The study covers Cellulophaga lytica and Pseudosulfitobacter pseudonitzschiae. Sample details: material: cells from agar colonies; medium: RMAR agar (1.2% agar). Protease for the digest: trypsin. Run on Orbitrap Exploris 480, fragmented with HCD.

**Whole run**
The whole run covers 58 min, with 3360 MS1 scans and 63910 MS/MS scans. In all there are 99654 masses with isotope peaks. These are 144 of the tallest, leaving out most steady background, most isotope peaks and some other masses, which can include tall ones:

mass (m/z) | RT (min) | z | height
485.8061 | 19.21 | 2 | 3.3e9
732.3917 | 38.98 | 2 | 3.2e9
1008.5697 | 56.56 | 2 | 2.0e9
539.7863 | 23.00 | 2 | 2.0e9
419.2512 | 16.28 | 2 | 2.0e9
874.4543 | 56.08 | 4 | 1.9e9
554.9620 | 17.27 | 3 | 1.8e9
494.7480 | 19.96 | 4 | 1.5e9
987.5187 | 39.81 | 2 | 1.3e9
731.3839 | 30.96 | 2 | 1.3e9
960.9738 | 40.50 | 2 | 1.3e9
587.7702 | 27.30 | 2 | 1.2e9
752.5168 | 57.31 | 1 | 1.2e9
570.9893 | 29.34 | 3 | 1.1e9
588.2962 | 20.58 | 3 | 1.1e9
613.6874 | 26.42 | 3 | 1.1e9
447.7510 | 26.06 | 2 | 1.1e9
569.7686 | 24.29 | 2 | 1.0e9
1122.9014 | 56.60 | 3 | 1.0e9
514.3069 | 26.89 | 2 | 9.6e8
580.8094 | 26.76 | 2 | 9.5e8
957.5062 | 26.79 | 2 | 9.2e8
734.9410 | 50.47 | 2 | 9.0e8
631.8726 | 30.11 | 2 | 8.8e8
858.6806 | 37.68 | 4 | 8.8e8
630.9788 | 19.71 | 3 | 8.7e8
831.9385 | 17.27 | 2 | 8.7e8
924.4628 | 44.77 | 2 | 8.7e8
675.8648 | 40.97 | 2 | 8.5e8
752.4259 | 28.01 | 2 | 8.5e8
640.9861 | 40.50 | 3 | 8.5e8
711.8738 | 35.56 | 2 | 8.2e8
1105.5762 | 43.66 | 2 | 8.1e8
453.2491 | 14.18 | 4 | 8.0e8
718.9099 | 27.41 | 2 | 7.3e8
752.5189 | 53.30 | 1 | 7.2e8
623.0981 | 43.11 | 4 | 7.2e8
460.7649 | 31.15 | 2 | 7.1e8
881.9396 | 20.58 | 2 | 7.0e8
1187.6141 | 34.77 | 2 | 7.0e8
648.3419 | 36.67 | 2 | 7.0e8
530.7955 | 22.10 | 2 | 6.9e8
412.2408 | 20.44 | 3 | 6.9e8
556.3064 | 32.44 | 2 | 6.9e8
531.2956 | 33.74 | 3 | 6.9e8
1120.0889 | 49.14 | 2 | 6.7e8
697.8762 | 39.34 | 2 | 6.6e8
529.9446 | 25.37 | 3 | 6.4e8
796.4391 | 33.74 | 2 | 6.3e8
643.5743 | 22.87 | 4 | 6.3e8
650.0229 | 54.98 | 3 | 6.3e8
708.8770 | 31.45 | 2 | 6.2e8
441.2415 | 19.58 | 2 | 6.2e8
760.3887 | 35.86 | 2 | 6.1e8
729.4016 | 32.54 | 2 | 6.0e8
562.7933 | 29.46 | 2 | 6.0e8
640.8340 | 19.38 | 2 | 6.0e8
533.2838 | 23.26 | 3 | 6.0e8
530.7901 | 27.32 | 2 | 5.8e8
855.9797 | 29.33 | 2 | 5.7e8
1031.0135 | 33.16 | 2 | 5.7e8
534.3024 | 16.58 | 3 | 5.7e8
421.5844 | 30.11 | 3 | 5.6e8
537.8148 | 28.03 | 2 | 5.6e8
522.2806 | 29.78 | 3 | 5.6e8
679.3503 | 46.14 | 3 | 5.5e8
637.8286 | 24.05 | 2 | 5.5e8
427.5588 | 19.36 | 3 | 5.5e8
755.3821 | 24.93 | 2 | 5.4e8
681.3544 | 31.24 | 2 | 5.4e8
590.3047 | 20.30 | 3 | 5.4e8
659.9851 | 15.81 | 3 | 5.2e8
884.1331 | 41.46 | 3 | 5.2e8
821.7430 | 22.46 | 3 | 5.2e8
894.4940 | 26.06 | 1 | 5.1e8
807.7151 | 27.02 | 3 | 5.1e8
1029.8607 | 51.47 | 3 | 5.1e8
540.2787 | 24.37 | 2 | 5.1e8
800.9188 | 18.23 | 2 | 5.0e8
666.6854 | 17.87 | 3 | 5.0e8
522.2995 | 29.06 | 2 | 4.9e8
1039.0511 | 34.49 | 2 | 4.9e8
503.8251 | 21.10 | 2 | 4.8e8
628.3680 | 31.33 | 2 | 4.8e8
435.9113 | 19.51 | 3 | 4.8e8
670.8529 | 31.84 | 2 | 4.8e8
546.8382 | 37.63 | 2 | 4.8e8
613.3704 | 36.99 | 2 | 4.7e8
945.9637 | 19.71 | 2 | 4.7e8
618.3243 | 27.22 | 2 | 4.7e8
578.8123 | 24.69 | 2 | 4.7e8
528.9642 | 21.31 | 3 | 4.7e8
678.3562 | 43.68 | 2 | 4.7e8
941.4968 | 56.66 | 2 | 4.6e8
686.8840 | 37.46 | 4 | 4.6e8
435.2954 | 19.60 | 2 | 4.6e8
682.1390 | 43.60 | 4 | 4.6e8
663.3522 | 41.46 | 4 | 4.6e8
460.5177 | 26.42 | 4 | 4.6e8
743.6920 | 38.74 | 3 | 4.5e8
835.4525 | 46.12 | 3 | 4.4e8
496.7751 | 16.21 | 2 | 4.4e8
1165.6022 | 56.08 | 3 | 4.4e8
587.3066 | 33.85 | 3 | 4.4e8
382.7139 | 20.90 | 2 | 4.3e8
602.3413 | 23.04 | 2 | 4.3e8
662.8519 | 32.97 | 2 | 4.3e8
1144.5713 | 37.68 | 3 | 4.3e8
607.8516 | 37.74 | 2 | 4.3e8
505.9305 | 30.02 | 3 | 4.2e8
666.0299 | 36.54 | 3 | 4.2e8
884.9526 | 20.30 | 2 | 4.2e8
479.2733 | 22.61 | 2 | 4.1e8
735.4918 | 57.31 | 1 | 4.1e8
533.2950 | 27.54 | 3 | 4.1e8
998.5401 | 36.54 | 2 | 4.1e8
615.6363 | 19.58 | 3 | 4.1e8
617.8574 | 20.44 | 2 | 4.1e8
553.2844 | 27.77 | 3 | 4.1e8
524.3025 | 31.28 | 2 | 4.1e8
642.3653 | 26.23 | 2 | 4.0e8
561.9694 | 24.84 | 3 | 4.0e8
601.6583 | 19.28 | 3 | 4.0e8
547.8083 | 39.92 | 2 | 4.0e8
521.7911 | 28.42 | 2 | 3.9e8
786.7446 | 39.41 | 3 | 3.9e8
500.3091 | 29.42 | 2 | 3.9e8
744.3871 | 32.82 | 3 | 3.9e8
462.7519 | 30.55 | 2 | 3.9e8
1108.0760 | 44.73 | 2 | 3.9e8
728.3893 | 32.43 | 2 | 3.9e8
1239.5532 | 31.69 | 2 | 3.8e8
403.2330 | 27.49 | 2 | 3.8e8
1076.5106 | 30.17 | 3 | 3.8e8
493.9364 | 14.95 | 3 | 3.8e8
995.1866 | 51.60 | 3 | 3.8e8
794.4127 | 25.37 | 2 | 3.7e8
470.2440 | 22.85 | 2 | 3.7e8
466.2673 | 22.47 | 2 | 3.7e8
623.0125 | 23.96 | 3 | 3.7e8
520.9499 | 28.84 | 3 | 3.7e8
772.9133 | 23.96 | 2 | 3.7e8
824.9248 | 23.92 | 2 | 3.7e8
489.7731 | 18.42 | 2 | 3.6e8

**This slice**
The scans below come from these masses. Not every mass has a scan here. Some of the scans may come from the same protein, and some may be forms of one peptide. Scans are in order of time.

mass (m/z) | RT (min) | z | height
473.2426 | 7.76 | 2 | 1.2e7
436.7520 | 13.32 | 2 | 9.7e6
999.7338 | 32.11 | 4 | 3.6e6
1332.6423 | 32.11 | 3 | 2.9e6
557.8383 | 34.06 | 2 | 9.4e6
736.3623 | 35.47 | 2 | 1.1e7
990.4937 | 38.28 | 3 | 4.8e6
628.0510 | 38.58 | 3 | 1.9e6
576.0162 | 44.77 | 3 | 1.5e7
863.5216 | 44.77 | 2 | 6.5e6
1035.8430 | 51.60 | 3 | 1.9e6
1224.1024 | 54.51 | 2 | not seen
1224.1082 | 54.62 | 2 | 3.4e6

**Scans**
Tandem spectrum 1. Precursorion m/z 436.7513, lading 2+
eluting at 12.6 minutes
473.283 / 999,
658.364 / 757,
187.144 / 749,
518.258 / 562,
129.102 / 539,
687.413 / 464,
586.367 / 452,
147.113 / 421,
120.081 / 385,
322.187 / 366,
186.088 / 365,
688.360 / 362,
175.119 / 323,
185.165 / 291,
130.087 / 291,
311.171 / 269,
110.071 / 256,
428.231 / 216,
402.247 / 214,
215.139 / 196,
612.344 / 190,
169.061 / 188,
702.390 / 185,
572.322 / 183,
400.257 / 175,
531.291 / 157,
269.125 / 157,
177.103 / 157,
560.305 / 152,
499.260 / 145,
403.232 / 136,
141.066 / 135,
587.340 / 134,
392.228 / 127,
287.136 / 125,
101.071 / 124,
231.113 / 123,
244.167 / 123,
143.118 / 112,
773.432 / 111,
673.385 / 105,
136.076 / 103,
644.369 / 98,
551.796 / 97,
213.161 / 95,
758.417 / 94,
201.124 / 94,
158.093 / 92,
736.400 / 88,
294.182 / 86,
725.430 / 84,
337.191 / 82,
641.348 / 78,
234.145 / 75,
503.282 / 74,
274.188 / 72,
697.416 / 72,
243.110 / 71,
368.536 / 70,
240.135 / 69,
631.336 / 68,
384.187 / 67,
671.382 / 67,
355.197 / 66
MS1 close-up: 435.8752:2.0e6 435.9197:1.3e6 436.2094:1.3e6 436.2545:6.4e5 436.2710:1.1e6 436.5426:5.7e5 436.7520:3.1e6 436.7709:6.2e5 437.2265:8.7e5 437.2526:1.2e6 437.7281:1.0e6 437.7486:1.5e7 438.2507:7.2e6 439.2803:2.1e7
Assignments:
y_1 +R 175.12
y_2 +V 274.19
y_3 +Q 402.25
y_4 +A 473.28
y_5 +L 586.37
y_6 +T 687.41
b_2 +AN 186.09
b_3 +T 287.14
y_7-H2O 2+ 392.23
b_2-NH3 169.06
b_3-H2O 269.13
a_2 158.09
imm. Q 101.07
Best hit: ANTLAQVR 99%
Looks chimeric with: ANGIDVER (2+, m/z 437.22): b_3 243.11, y_3 403.23, y_4 518.26, y_6 688.36

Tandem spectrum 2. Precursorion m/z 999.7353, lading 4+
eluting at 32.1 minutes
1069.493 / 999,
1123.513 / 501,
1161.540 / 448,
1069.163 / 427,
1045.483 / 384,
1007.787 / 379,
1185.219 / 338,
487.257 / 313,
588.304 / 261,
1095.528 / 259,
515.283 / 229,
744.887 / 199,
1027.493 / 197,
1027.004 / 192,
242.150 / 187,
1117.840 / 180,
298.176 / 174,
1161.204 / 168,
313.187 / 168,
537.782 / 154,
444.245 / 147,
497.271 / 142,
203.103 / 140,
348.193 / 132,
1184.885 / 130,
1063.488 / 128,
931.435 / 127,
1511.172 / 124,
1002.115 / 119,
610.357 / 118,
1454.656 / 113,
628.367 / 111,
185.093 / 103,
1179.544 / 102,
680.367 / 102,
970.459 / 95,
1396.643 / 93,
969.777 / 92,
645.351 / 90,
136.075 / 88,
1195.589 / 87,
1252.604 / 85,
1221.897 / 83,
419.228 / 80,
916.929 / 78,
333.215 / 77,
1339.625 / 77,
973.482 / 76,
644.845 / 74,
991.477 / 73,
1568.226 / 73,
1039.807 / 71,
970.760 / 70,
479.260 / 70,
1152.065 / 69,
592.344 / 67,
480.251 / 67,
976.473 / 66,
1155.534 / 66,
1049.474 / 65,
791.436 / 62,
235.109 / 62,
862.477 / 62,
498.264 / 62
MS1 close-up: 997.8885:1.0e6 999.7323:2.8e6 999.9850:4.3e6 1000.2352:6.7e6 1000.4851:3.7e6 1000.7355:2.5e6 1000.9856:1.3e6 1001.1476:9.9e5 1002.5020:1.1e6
Assignments:
y_8 2+ 487.26
y_9 2+ +T 537.78
y_10 2+ +T 588.30
y_11 2+ +I 644.85
y_12 2+ +A 680.37
y_13 2+ +E 744.89
y_17 2+ 976.47
y_18 2+ +T 1027.00
y_19 2+ +H 1095.53
y_20 2+ +L 1152.07
y_21 2+ +S 1195.59
y_22 2+ +N 1252.60
y_23 2+ +C[+71.0371] 1339.63
y_24 2+ +N 1396.64
y_24 3+ 931.44
y_25 3+ +D 969.78
y_26 2+ +N 1511.17
y_26 3+ 1007.79
y_27 3+ +I 1045.48
y_28 3+ +A 1069.16
y_29 3+ +Y 1123.51
y_30 3+ +L 1161.20
y_31 3+ +A 1184.89
b_2 +TT 203.10
b_4 +LQ 444.25
b_5 +A 515.28
b_6 +L 628.37
b_7 +Y 791.44
b_8 +A 862.48
b_2-H2O 185.09
b_3-H2O 298.18
b_5-H2O 497.27
b_6-H2O 610.36
int YA 235.11
int LQ 242.15
int LQA 313.19
int ALY 348.19
int ALYA 419.23
imm. Y 136.08
y_11 2+ isotope 645.35
y_28 3+ isotope 1069.49
y_30 3+ isotope 1161.54
y_31 3+ isotope 1185.22
Best hit: TTLQALYAINDNC[+71.0371]NSLHTNAYDEAITTPTEESVRR 90%

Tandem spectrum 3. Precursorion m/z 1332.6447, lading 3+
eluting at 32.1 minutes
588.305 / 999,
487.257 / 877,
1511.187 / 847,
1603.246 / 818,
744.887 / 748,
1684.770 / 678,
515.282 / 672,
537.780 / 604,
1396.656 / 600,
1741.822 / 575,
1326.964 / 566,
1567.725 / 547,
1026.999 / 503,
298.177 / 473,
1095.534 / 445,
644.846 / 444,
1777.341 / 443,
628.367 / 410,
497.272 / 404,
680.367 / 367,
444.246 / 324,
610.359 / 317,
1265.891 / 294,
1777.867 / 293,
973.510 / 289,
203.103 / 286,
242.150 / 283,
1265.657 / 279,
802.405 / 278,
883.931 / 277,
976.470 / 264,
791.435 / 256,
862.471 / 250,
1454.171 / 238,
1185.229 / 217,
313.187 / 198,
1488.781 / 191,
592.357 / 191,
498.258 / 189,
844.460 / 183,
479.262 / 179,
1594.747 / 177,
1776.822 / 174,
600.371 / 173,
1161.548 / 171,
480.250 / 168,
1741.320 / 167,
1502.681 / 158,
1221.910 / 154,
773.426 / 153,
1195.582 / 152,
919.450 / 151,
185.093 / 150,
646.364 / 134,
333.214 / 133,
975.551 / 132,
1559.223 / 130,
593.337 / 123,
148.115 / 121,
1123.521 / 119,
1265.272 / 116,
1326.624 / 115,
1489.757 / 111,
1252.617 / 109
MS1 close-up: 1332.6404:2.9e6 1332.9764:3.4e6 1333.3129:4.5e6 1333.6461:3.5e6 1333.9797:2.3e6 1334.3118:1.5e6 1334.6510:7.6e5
Same neutral mass as scan 2, in a different charge state and at about the same time. Recurring here: scan 2's y_13 2+, y_17 2+, y_18 2+, y_19 2+, y_21 2+, y_22 2+, y_24 2+ and y_26 2+.
Assignments:
y_5 646.36
y_8 +PTE 973.51
y_8 2+ 487.26
y_9 2+ +T 537.78
y_10 2+ +T 588.31
y_11 2+ +I 644.85
y_12 2+ +A 680.37
y_13 +E 1488.78
y_13 2+ 744.89
y_14 2+ +D 802.41
y_15 2+ +Y 883.93
y_16 2+ +A 919.45
y_17 2+ +N 976.47
y_18 2+ +T 1027.00
y_19 2+ +H 1095.53
y_21 2+ +SL 1195.58
y_22 2+ +N 1252.62
y_24 2+ +NC[+71.0371] 1396.66
y_25 2+ +D 1454.17
y_26 2+ +N 1511.19
y_27 2+ +I 1567.73
y_28 2+ +A 1603.25
y_29 2+ +Y 1684.77
y_30 2+ +L 1741.32
y_31 2+ +A 1776.82
y_33 3+ +LQ 1265.27
b_2 +TT 203.10
b_4 +LQ 444.25
b_5 +A 515.28
b_6 +L 628.37
b_7 +Y 791.44
b_8 +A 862.47
b_9 +I 975.55
y_26-NH3 2+ 1502.68
y_27-NH3 2+ 1559.22
y_28-NH3 2+ 1594.75
b_2-H2O 185.09
b_3-H2O 298.18
b_5-H2O 497.27
b_5-NH3 498.26
b_6-H2O 610.36
b_7-H2O 773.43
b_8-H2O 844.46
a_6 600.37
prec-H2O 3+ 1326.62
prec-NH3 3+ 1326.96
int LQ 242.15
int LQA 313.19
y_30 2+ isotope 1741.82
Best hit: TTLQALYAINDNC[+71.0371]NSLHTNAYDEAITTPTEESVRR 90%

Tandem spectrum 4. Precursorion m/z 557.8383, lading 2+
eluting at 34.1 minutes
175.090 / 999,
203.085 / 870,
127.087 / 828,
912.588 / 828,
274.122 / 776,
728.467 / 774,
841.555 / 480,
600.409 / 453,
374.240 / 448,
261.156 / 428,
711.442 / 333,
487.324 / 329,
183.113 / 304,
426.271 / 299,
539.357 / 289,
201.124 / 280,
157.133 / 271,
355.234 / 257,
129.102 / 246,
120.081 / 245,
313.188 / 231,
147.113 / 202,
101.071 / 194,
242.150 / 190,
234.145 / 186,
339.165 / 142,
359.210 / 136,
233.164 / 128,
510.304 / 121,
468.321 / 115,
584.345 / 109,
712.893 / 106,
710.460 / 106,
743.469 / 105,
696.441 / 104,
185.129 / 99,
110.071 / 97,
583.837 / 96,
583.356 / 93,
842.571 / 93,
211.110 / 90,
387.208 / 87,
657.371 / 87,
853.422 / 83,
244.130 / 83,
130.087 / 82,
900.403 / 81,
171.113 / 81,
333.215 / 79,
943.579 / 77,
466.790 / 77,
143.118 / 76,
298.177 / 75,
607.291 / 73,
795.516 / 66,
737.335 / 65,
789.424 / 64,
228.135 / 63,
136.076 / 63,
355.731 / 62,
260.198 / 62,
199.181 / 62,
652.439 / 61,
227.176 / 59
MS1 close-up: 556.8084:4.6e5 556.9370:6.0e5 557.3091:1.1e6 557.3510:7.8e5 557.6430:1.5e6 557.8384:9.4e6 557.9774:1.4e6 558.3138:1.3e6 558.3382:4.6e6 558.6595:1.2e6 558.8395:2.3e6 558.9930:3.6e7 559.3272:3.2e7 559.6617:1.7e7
Assignments:
y_1 +K 147.11
y_2 +N 261.16
y_3 +I 374.24
y_4 +I 487.32
y_5 +L 600.41
y_6 +Q 728.47
y_7 +I 841.56
y_8 +A 912.59
b_2 +AM 203.09
b_3 +A 274.12
b_4 +I 387.21
y_1-H2O 129.10
y_1-NH3 130.09
y_2-NH3 244.13
y_6-NH3 711.44
a_2 175.09
a_4 359.21
int AI-CO 157.13
int AI 185.13
int LI-CO 199.18
int LI 227.18
int IN 228.14
int IQ 242.15
int AIQ 313.19
int IQL 355.23
int AIQL 426.27
int IQLI 468.32
imm. Q 101.07
Best hit: AMAIQLIINK 99%

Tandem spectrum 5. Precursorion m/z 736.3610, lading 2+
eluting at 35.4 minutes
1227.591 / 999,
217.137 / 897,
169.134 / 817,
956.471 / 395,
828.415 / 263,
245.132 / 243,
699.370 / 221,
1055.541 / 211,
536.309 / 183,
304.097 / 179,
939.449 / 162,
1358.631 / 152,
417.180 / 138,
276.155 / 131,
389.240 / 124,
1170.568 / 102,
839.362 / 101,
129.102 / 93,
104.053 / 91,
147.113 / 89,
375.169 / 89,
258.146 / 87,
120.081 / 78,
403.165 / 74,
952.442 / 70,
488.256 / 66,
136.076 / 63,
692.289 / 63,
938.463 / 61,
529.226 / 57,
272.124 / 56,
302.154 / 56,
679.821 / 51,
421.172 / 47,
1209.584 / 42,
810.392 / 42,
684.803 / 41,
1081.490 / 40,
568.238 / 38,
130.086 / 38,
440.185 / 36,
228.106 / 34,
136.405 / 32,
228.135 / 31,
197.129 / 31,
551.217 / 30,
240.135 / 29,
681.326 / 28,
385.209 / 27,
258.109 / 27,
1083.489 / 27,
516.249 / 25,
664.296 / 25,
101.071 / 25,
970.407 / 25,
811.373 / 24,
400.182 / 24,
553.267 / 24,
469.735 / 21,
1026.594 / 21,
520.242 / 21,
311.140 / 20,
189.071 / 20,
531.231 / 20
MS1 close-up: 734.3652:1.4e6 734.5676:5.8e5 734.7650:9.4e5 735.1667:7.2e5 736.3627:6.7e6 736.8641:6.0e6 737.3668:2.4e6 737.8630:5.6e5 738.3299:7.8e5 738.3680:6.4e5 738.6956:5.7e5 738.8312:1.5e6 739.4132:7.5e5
Assignments:
y_1 +K 147.11
y_2 +E 276.16
y_3 +I 389.24
y_4 +F 536.31
y_5 +Y 699.37
y_6 +E 828.42
y_7 +Q 956.47
y_8 +V 1055.54
y_9 +D 1170.57
y_10 +G 1227.59
y_11 +M 1358.63
y_11 2+ 679.82
b_2 +LM 245.13
b_3 +G 302.15
b_4 +D 417.18
b_5 +V 516.25
b_9 1083.49
y_1-H2O 129.10
y_1-NH3 130.09
y_2-H2O 258.15
y_7-H2O 938.46
y_7-NH3 939.45
y_7-H2O 2+ 469.74
y_10-H2O 1209.58
a_2 217.14
a_5 488.26
int MG 189.07
int VQ 228.14
int QE 258.11
int GDV 272.12
int MGD 304.10
int YF 311.14
int GDVQ 400.18
int MGDV 403.17
int QEY 421.17
int EYF 440.19
int VQEY 520.24
int EYFI 553.27
int QEYF 568.24
imm. Q 101.07
imm. M 104.05
imm. F 120.08
imm. Y 136.08
Best hit: LMGDVQEYFIEK 99%

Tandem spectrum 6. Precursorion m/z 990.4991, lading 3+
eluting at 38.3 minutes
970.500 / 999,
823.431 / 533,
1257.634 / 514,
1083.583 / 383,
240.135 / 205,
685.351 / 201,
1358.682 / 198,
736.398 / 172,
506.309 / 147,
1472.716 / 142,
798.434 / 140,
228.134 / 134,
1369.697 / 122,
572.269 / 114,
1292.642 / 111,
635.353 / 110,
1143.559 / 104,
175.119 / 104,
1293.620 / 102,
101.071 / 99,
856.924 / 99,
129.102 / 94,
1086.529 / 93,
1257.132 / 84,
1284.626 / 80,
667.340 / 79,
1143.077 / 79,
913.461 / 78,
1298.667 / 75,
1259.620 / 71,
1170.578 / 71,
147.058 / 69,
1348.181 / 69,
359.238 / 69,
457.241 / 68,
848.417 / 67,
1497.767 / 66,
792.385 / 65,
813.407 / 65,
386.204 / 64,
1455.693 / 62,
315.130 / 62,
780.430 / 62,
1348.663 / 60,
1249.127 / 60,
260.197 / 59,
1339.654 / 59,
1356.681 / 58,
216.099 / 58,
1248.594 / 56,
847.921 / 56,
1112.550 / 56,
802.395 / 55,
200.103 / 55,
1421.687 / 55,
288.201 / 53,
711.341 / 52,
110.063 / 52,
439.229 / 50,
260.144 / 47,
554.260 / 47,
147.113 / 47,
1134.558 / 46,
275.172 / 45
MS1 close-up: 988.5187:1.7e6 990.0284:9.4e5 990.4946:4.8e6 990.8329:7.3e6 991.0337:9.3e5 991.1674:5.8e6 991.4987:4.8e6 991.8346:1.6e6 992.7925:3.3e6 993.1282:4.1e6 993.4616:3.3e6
Assignments:
y_1 +R 175.12
y_2 +L 288.20
y_3 +A 359.24
y_4 +F 506.31
y_5 +E 635.35
y_6 +T 736.40
y_7 +S 823.43
y_8 +F 970.50
y_9 +I 1083.58
y_10 +C[+71.0371] 1257.63
y_11 +T 1358.68
y_12 +N 1472.72
y_18 2+ 1086.53
y_19 2+ +L 1143.08
y_21 2+ +DI 1257.13
y_22 2+ +A 1292.64
y_23 2+ +Q 1356.68
b_4 386.20
b_5 +A 457.24
b_6 +D 572.27
b_7 +I 685.35
b_8 +L 798.43
b_12 1298.67
b_13 +A 1369.70
b_14 +Q 1497.77
b_16 2+ +NT 856.92
y_12-NH3 1455.69
y_13-NH3 2+ 792.39
y_19-NH3 2+ 1134.56
y_21-NH3 2+ 1248.59
b_3-H2O 240.14
b_5-H2O 439.23
b_6-H2O 554.26
b_7-H2O 667.34
b_8-H2O 780.43
b_16-H2O 2+ 847.92
b_16-NH3 2+ 848.42
int QA 200.10
int NT 216.10
int VQ 228.13
int QAD 315.13
imm. Q 101.07
Best hit: GTVQADILKEDQAQNTC[+71.0371]IFSTEFALR 90%

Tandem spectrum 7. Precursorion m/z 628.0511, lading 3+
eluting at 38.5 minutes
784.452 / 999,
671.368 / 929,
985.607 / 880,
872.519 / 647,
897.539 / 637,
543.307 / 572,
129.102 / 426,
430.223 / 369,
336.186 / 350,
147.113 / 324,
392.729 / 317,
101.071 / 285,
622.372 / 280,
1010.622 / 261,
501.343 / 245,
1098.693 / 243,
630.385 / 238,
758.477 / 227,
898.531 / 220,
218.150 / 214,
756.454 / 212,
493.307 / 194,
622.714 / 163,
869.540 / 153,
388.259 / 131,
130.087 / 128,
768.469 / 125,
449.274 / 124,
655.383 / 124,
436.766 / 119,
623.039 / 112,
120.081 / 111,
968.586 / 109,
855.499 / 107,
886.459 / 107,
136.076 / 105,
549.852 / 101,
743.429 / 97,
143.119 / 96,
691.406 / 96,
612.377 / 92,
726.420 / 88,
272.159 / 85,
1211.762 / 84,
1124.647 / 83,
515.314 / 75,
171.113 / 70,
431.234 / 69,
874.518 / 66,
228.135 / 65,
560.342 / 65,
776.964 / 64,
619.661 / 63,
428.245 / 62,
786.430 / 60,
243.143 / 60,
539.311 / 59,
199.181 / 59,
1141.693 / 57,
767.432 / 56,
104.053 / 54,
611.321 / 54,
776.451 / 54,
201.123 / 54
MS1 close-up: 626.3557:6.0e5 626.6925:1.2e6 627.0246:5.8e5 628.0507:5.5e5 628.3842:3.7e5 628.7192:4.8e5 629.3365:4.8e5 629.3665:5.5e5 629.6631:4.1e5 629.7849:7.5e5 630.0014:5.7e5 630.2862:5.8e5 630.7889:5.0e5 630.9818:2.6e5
Assignments:
y_1 +K 147.11
y_2 +A 218.15
y_4 +GL 388.26
y_5 +L 501.34
y_6 +E 630.39
y_7 +K 758.48
y_8 +N 872.52
y_8 2+ 436.77
y_9 +I 985.61
y_9 2+ 493.31
y_10 +I 1098.69
y_10 2+ 549.85
y_11 +L 1211.76
b_4 430.22
b_5 +I 543.31
b_5 2+ 272.16
b_6 +Q 671.37
b_6 2+ 336.19
b_7 +L 784.45
b_7 2+ 392.73
b_8 +I 897.54
b_8 2+ 449.27
b_9 +I 1010.62
b_10 +N 1124.65
b_12 2+ +KE 691.41
b_14 2+ +LG 776.45
y_1-H2O 129.10
y_1-NH3 130.09
y_2-NH3 201.12
y_6-H2O 612.38
y_8-NH3 855.50
y_8-NH3 2+ 428.25
y_9-NH3 968.59
b_7-NH3 767.43
a_5 515.31
a_7 756.45
a_8 869.54
prec-NH3 3+ 622.37
int LG-CO 143.12
int LG 171.11
int IN 228.14
int NK 243.14
imm. Q 101.07
imm. M 104.05
Best hit: RAMAIQLIINKELGLAK 99%

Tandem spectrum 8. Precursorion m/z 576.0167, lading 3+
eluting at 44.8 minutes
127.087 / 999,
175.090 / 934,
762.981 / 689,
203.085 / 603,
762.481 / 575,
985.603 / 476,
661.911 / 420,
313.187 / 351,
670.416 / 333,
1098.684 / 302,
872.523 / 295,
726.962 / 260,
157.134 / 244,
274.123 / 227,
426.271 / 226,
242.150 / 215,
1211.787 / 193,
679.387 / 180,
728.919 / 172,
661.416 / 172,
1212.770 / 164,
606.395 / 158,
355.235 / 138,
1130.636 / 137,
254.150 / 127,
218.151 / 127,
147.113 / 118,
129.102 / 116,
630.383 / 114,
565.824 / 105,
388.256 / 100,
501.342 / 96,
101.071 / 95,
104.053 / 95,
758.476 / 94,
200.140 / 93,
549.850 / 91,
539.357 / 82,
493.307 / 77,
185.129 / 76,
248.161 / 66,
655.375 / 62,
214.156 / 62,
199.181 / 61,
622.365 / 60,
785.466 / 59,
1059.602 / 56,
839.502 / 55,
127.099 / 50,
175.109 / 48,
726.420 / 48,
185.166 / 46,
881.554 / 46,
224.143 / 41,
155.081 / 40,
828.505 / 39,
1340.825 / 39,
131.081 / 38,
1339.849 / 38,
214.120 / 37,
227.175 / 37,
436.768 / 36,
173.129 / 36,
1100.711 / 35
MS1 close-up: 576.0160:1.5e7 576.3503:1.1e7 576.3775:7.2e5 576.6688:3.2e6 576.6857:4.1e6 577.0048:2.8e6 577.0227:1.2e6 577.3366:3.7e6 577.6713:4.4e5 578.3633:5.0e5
Against scan 7, the neutral mass is about 156.10 Da lighter. Shared peaks include scan 7's y_7, y_8, y_8 2+, y_9, y_9 2+, y_10, y_10 2+ and y_11. Moved by the same mass: that scan's b_4 to 274.12 (b_3 here).
Assignments:
y_1 +K 147.11
y_2 +A 218.15
y_4 +GL 388.26
y_5 +L 501.34
y_6 +E 630.38
y_7 +K 758.48
y_8 +N 872.52
y_8 2+ 436.77
y_9 +I 985.60
y_9 2+ 493.31
y_10 +I 1098.68
y_10 2+ 549.85
y_11 +L 1211.79
y_11 2+ 606.40
y_12 +Q 1339.85
y_12 2+ 670.42
y_13 2+ +I 726.96
y_14 2+ +A 762.48
b_2 +AM 203.09
b_3 +A 274.12
y_1-H2O 129.10
y_2-H2O 200.14
y_12-H2O 2+ 661.42
y_12-NH3 2+ 661.91
a_2 175.09
int AI-CO 157.13
int AI 185.13
int LI-CO 199.18
int IQ-CO 214.16
int LI 227.18
int IQ 242.15
int AIQ 313.19
int IQL 355.24
int AIQL 426.27
imm. Q 101.07
imm. M 104.05
y_14 2+ isotope 762.98
Best hit: AMAIQLIINKELGLAK 99%

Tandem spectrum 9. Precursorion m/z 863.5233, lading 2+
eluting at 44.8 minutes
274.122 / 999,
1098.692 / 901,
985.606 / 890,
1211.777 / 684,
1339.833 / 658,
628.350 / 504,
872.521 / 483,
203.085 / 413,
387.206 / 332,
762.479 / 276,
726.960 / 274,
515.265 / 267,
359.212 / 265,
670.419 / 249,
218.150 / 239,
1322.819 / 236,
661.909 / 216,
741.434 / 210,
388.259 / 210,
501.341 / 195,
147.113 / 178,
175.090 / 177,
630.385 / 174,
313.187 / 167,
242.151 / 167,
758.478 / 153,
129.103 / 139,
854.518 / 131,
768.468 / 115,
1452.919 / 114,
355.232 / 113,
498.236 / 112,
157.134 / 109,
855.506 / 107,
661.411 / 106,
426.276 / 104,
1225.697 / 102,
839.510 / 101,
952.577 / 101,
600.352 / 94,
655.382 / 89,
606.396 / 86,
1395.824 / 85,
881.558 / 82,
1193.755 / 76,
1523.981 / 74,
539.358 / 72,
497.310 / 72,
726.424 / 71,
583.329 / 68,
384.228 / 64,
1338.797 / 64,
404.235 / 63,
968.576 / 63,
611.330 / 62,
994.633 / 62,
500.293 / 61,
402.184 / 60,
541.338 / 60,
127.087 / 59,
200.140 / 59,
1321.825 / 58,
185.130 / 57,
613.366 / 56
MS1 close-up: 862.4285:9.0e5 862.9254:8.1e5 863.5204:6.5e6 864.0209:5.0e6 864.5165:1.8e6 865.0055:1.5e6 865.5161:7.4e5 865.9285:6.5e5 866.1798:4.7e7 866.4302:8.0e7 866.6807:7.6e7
Same neutral mass as scan 8, in a different charge state and at about the same time. Recurring here: scan 8's y_9, y_10, y_11, y_11 2+, y_12, y_12 2+, y_13 2+ and y_14 2+.
Assignments:
y_1 +K 147.11
y_2 +A 218.15
y_4 +GL 388.26
y_5 +L 501.34
y_6 +E 630.39
y_7 +K 758.48
y_8 +N 872.52
y_9 +I 985.61
y_10 +I 1098.69
y_11 +L 1211.78
y_11 2+ 606.40
y_12 +Q 1339.83
y_12 2+ 670.42
y_13 +I 1452.92
y_13 2+ 726.96
y_14 2+ +A 762.48
b_2 +AM 203.09
b_3 +A 274.12
b_4 +I 387.21
b_5 +Q 515.27
b_6 +L 628.35
b_7 +I 741.43
b_8 +I 854.52
b_11 +NKE 1225.70
y_1-H2O 129.10
y_2-H2O 200.14
y_10-NH3 2+ 541.34
y_11-H2O 1193.76
y_12-H2O 1321.83
y_12-H2O 2+ 661.41
y_12-NH3 2+ 661.91
b_5-NH3 498.24
b_6-NH3 611.33
a_2 175.09
a_4 359.21
a_6 600.35
int AI-CO 157.13
int AI 185.13
int IQ 242.15
int AIQ 313.19
Best hit: AMAIQLIINKELGLAK 99%

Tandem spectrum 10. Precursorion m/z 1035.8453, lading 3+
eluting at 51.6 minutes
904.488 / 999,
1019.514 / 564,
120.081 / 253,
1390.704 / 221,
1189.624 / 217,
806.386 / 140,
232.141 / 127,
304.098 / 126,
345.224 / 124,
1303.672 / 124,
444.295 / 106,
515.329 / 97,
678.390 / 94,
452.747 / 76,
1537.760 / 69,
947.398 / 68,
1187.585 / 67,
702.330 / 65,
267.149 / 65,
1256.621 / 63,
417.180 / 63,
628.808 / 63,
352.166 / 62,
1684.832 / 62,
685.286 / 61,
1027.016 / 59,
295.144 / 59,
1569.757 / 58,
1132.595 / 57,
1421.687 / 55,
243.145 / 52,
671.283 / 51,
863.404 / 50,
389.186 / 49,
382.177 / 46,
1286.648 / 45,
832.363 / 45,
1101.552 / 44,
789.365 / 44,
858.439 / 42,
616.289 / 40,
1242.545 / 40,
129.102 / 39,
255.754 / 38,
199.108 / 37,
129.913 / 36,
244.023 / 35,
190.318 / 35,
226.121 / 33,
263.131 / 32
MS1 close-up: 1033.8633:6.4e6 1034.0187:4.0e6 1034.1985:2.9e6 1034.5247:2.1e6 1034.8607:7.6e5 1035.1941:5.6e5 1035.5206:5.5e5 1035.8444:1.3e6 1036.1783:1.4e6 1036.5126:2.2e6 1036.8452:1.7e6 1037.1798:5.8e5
Assignments:
y_2 +GR 232.14
y_3 +I 345.22
y_4 +V 444.30
y_5 +A 515.33
y_6 +Y 678.39
y_8 +PE 904.49
y_8 2+ 452.75
y_9 +D 1019.51
y_10 +I 1132.60
y_11 +G 1189.62
y_12 +N 1303.67
y_13 +S 1390.70
y_14 +F 1537.76
y_15 +F 1684.83
b_3 +GMD 304.10
b_4 +I 417.18
b_7 +NKF 806.39
b_8 +G 863.40
b_11 +PNL 1187.59
b_13 +SF 1421.69
y_12-NH3 1286.65
b_7-NH3 789.37
b_12-H2O 1256.62
b_12-H2O 2+ 628.81
a_4 389.19
int NK 243.15
int FF-CO 267.15
int FF 295.14
int SFF 382.18
imm. F 120.08
Best hit: GMDINKFGPNLSFFFSNGIDPEYAVIGR 99%

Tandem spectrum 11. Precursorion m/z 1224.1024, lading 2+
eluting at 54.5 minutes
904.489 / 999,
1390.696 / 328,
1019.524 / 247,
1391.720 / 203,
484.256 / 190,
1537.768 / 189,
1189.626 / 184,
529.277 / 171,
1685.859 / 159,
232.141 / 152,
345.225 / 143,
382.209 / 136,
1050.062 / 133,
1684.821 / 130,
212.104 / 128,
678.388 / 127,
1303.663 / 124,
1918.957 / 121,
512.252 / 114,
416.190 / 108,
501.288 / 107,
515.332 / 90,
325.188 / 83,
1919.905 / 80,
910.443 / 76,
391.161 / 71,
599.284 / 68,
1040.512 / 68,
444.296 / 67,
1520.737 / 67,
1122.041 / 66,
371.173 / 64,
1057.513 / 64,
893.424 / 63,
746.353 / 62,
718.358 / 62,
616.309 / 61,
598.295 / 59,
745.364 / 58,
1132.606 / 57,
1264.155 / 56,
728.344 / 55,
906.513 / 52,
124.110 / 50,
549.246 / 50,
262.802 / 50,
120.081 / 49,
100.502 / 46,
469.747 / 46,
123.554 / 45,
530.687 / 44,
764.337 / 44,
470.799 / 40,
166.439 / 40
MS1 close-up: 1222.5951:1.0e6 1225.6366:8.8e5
Relative to scan 10, the neutral mass is about 658.32 Da lighter. Shared peaks include scan 10's y_8, y_9, y_10, y_11, y_12, y_13, y_14 and y_15.
Assignments:
y_2 +GR 232.14
y_3 +I 345.23
y_4 +V 444.30
y_5 +A 515.33
y_6 +Y 678.39
y_8 +PE 904.49
y_9 +D 1019.52
y_10 +I 1132.61
y_11 +G 1189.63
y_12 +N 1303.66
y_13 +S 1390.70
y_14 +F 1537.77
y_15 +F 1684.82
y_17 +SF 1918.96
y_20 2+ +PNL 1122.04
b_4 416.19
b_5 +L 529.28
b_6 +S 616.31
b_8 +FF 910.44
b_9 +F 1057.51
y_14-NH3 1520.74
b_5-NH3 512.25
b_6-H2O 598.30
b_6-NH3 599.28
b_7-H2O 745.36
b_7-NH3 746.35
b_8-NH3 893.42
int PN 212.10
int PNL 325.19
int GPNL 382.21
imm. F 120.08
Best hit: FGPNLSFFFSNGIDPEYAVIGR 90%

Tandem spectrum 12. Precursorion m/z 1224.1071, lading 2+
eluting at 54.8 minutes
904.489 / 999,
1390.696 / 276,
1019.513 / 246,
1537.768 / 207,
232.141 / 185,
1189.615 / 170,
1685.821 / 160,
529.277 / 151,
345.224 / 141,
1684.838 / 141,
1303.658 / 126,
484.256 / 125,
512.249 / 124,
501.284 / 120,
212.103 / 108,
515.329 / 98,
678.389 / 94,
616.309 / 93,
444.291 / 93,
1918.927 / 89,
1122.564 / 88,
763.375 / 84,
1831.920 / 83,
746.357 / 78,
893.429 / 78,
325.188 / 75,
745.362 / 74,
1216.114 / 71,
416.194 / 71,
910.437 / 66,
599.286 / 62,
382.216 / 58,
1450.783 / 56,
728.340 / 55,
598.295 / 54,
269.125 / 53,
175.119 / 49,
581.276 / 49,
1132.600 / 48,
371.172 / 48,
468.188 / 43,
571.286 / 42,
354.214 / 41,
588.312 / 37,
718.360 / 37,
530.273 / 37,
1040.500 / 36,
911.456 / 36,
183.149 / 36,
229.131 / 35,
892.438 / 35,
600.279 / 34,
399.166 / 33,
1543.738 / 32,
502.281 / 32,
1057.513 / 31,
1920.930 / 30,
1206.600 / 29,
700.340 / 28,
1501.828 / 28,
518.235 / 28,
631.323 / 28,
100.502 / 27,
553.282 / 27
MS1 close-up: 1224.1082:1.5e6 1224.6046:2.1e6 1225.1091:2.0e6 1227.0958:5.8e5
The same precursor as scan 11 and at about the same time. Shared peaks include scan 11's y_9, y_10, y_11, y_12, y_13, y_14, y_15 and y_17.
Assignments:
y_1 +R 175.12
y_2 +G 232.14
y_3 +I 345.22
y_4 +V 444.29
y_5 +A 515.33
y_6 +Y 678.39
y_8 +PE 904.49
y_9 +D 1019.51
y_10 +I 1132.60
y_11 +G 1189.62
y_12 +N 1303.66
y_13 +S 1390.70
y_14 +F 1537.77
y_15 +F 1684.84
y_16 +F 1831.92
y_17 +S 1918.93
b_4 416.19
b_5 +L 529.28
b_6 +S 616.31
b_7 +F 763.38
b_8 +F 910.44
b_9 +F 1057.51
b_14 1543.74
b_4-NH3 399.17
b_5-NH3 512.25
b_6-H2O 598.30
b_6-NH3 599.29
b_7-H2O 745.36
b_7-NH3 746.36
b_8-H2O 892.44
b_8-NH3 893.43
b_9-NH3 1040.50
a_5 501.28
a_6 588.31
int PN 212.10
int GPN 269.13
int PNL 325.19
Best hit: FGPNLSFFFSNGIDPEYAVIGR 99%

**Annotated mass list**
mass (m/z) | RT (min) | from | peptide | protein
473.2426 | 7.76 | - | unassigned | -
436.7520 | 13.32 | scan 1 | ANTLAQVR | icmF
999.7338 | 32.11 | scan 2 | TTLQALYAINDNC[+71.0371]NSLHTNAYDEAITTPTEESVRR | icmF
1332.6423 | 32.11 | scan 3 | TTLQALYAINDNC[+71.0371]NSLHTNAYDEAITTPTEESVRR | icmF
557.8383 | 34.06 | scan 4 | AMAIQLIINK | icmF
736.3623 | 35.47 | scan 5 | LMGDVQEYFIEK | icmF
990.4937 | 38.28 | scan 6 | GTVQADILKEDQAQNTC[+71.0371]IFSTEFALR | icmF
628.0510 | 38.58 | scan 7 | RAMAIQLIINKELGLAK | icmF
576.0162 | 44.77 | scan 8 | AMAIQLIINKELGLAK | icmF
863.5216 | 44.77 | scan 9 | AMAIQLIINKELGLAK | icmF
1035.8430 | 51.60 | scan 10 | GMDINKFGPNLSFFFSNGIDPEYAVIGR | icmF
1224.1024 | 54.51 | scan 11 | FGPNLSFFFSNGIDPEYAVIGR | icmF
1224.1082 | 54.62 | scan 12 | FGPNLSFFFSNGIDPEYAVIGR | icmF

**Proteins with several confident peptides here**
- Scans 1, 2, 3, 4, 5, 6, 7, 8, 9, 10, 11 and 12: 9 peptides of Fused isobutyryl-CoA mutase (icmF, F0RHS9). These scans cover residues 778-823, 867-894 and 940-990 of its 1149 residues.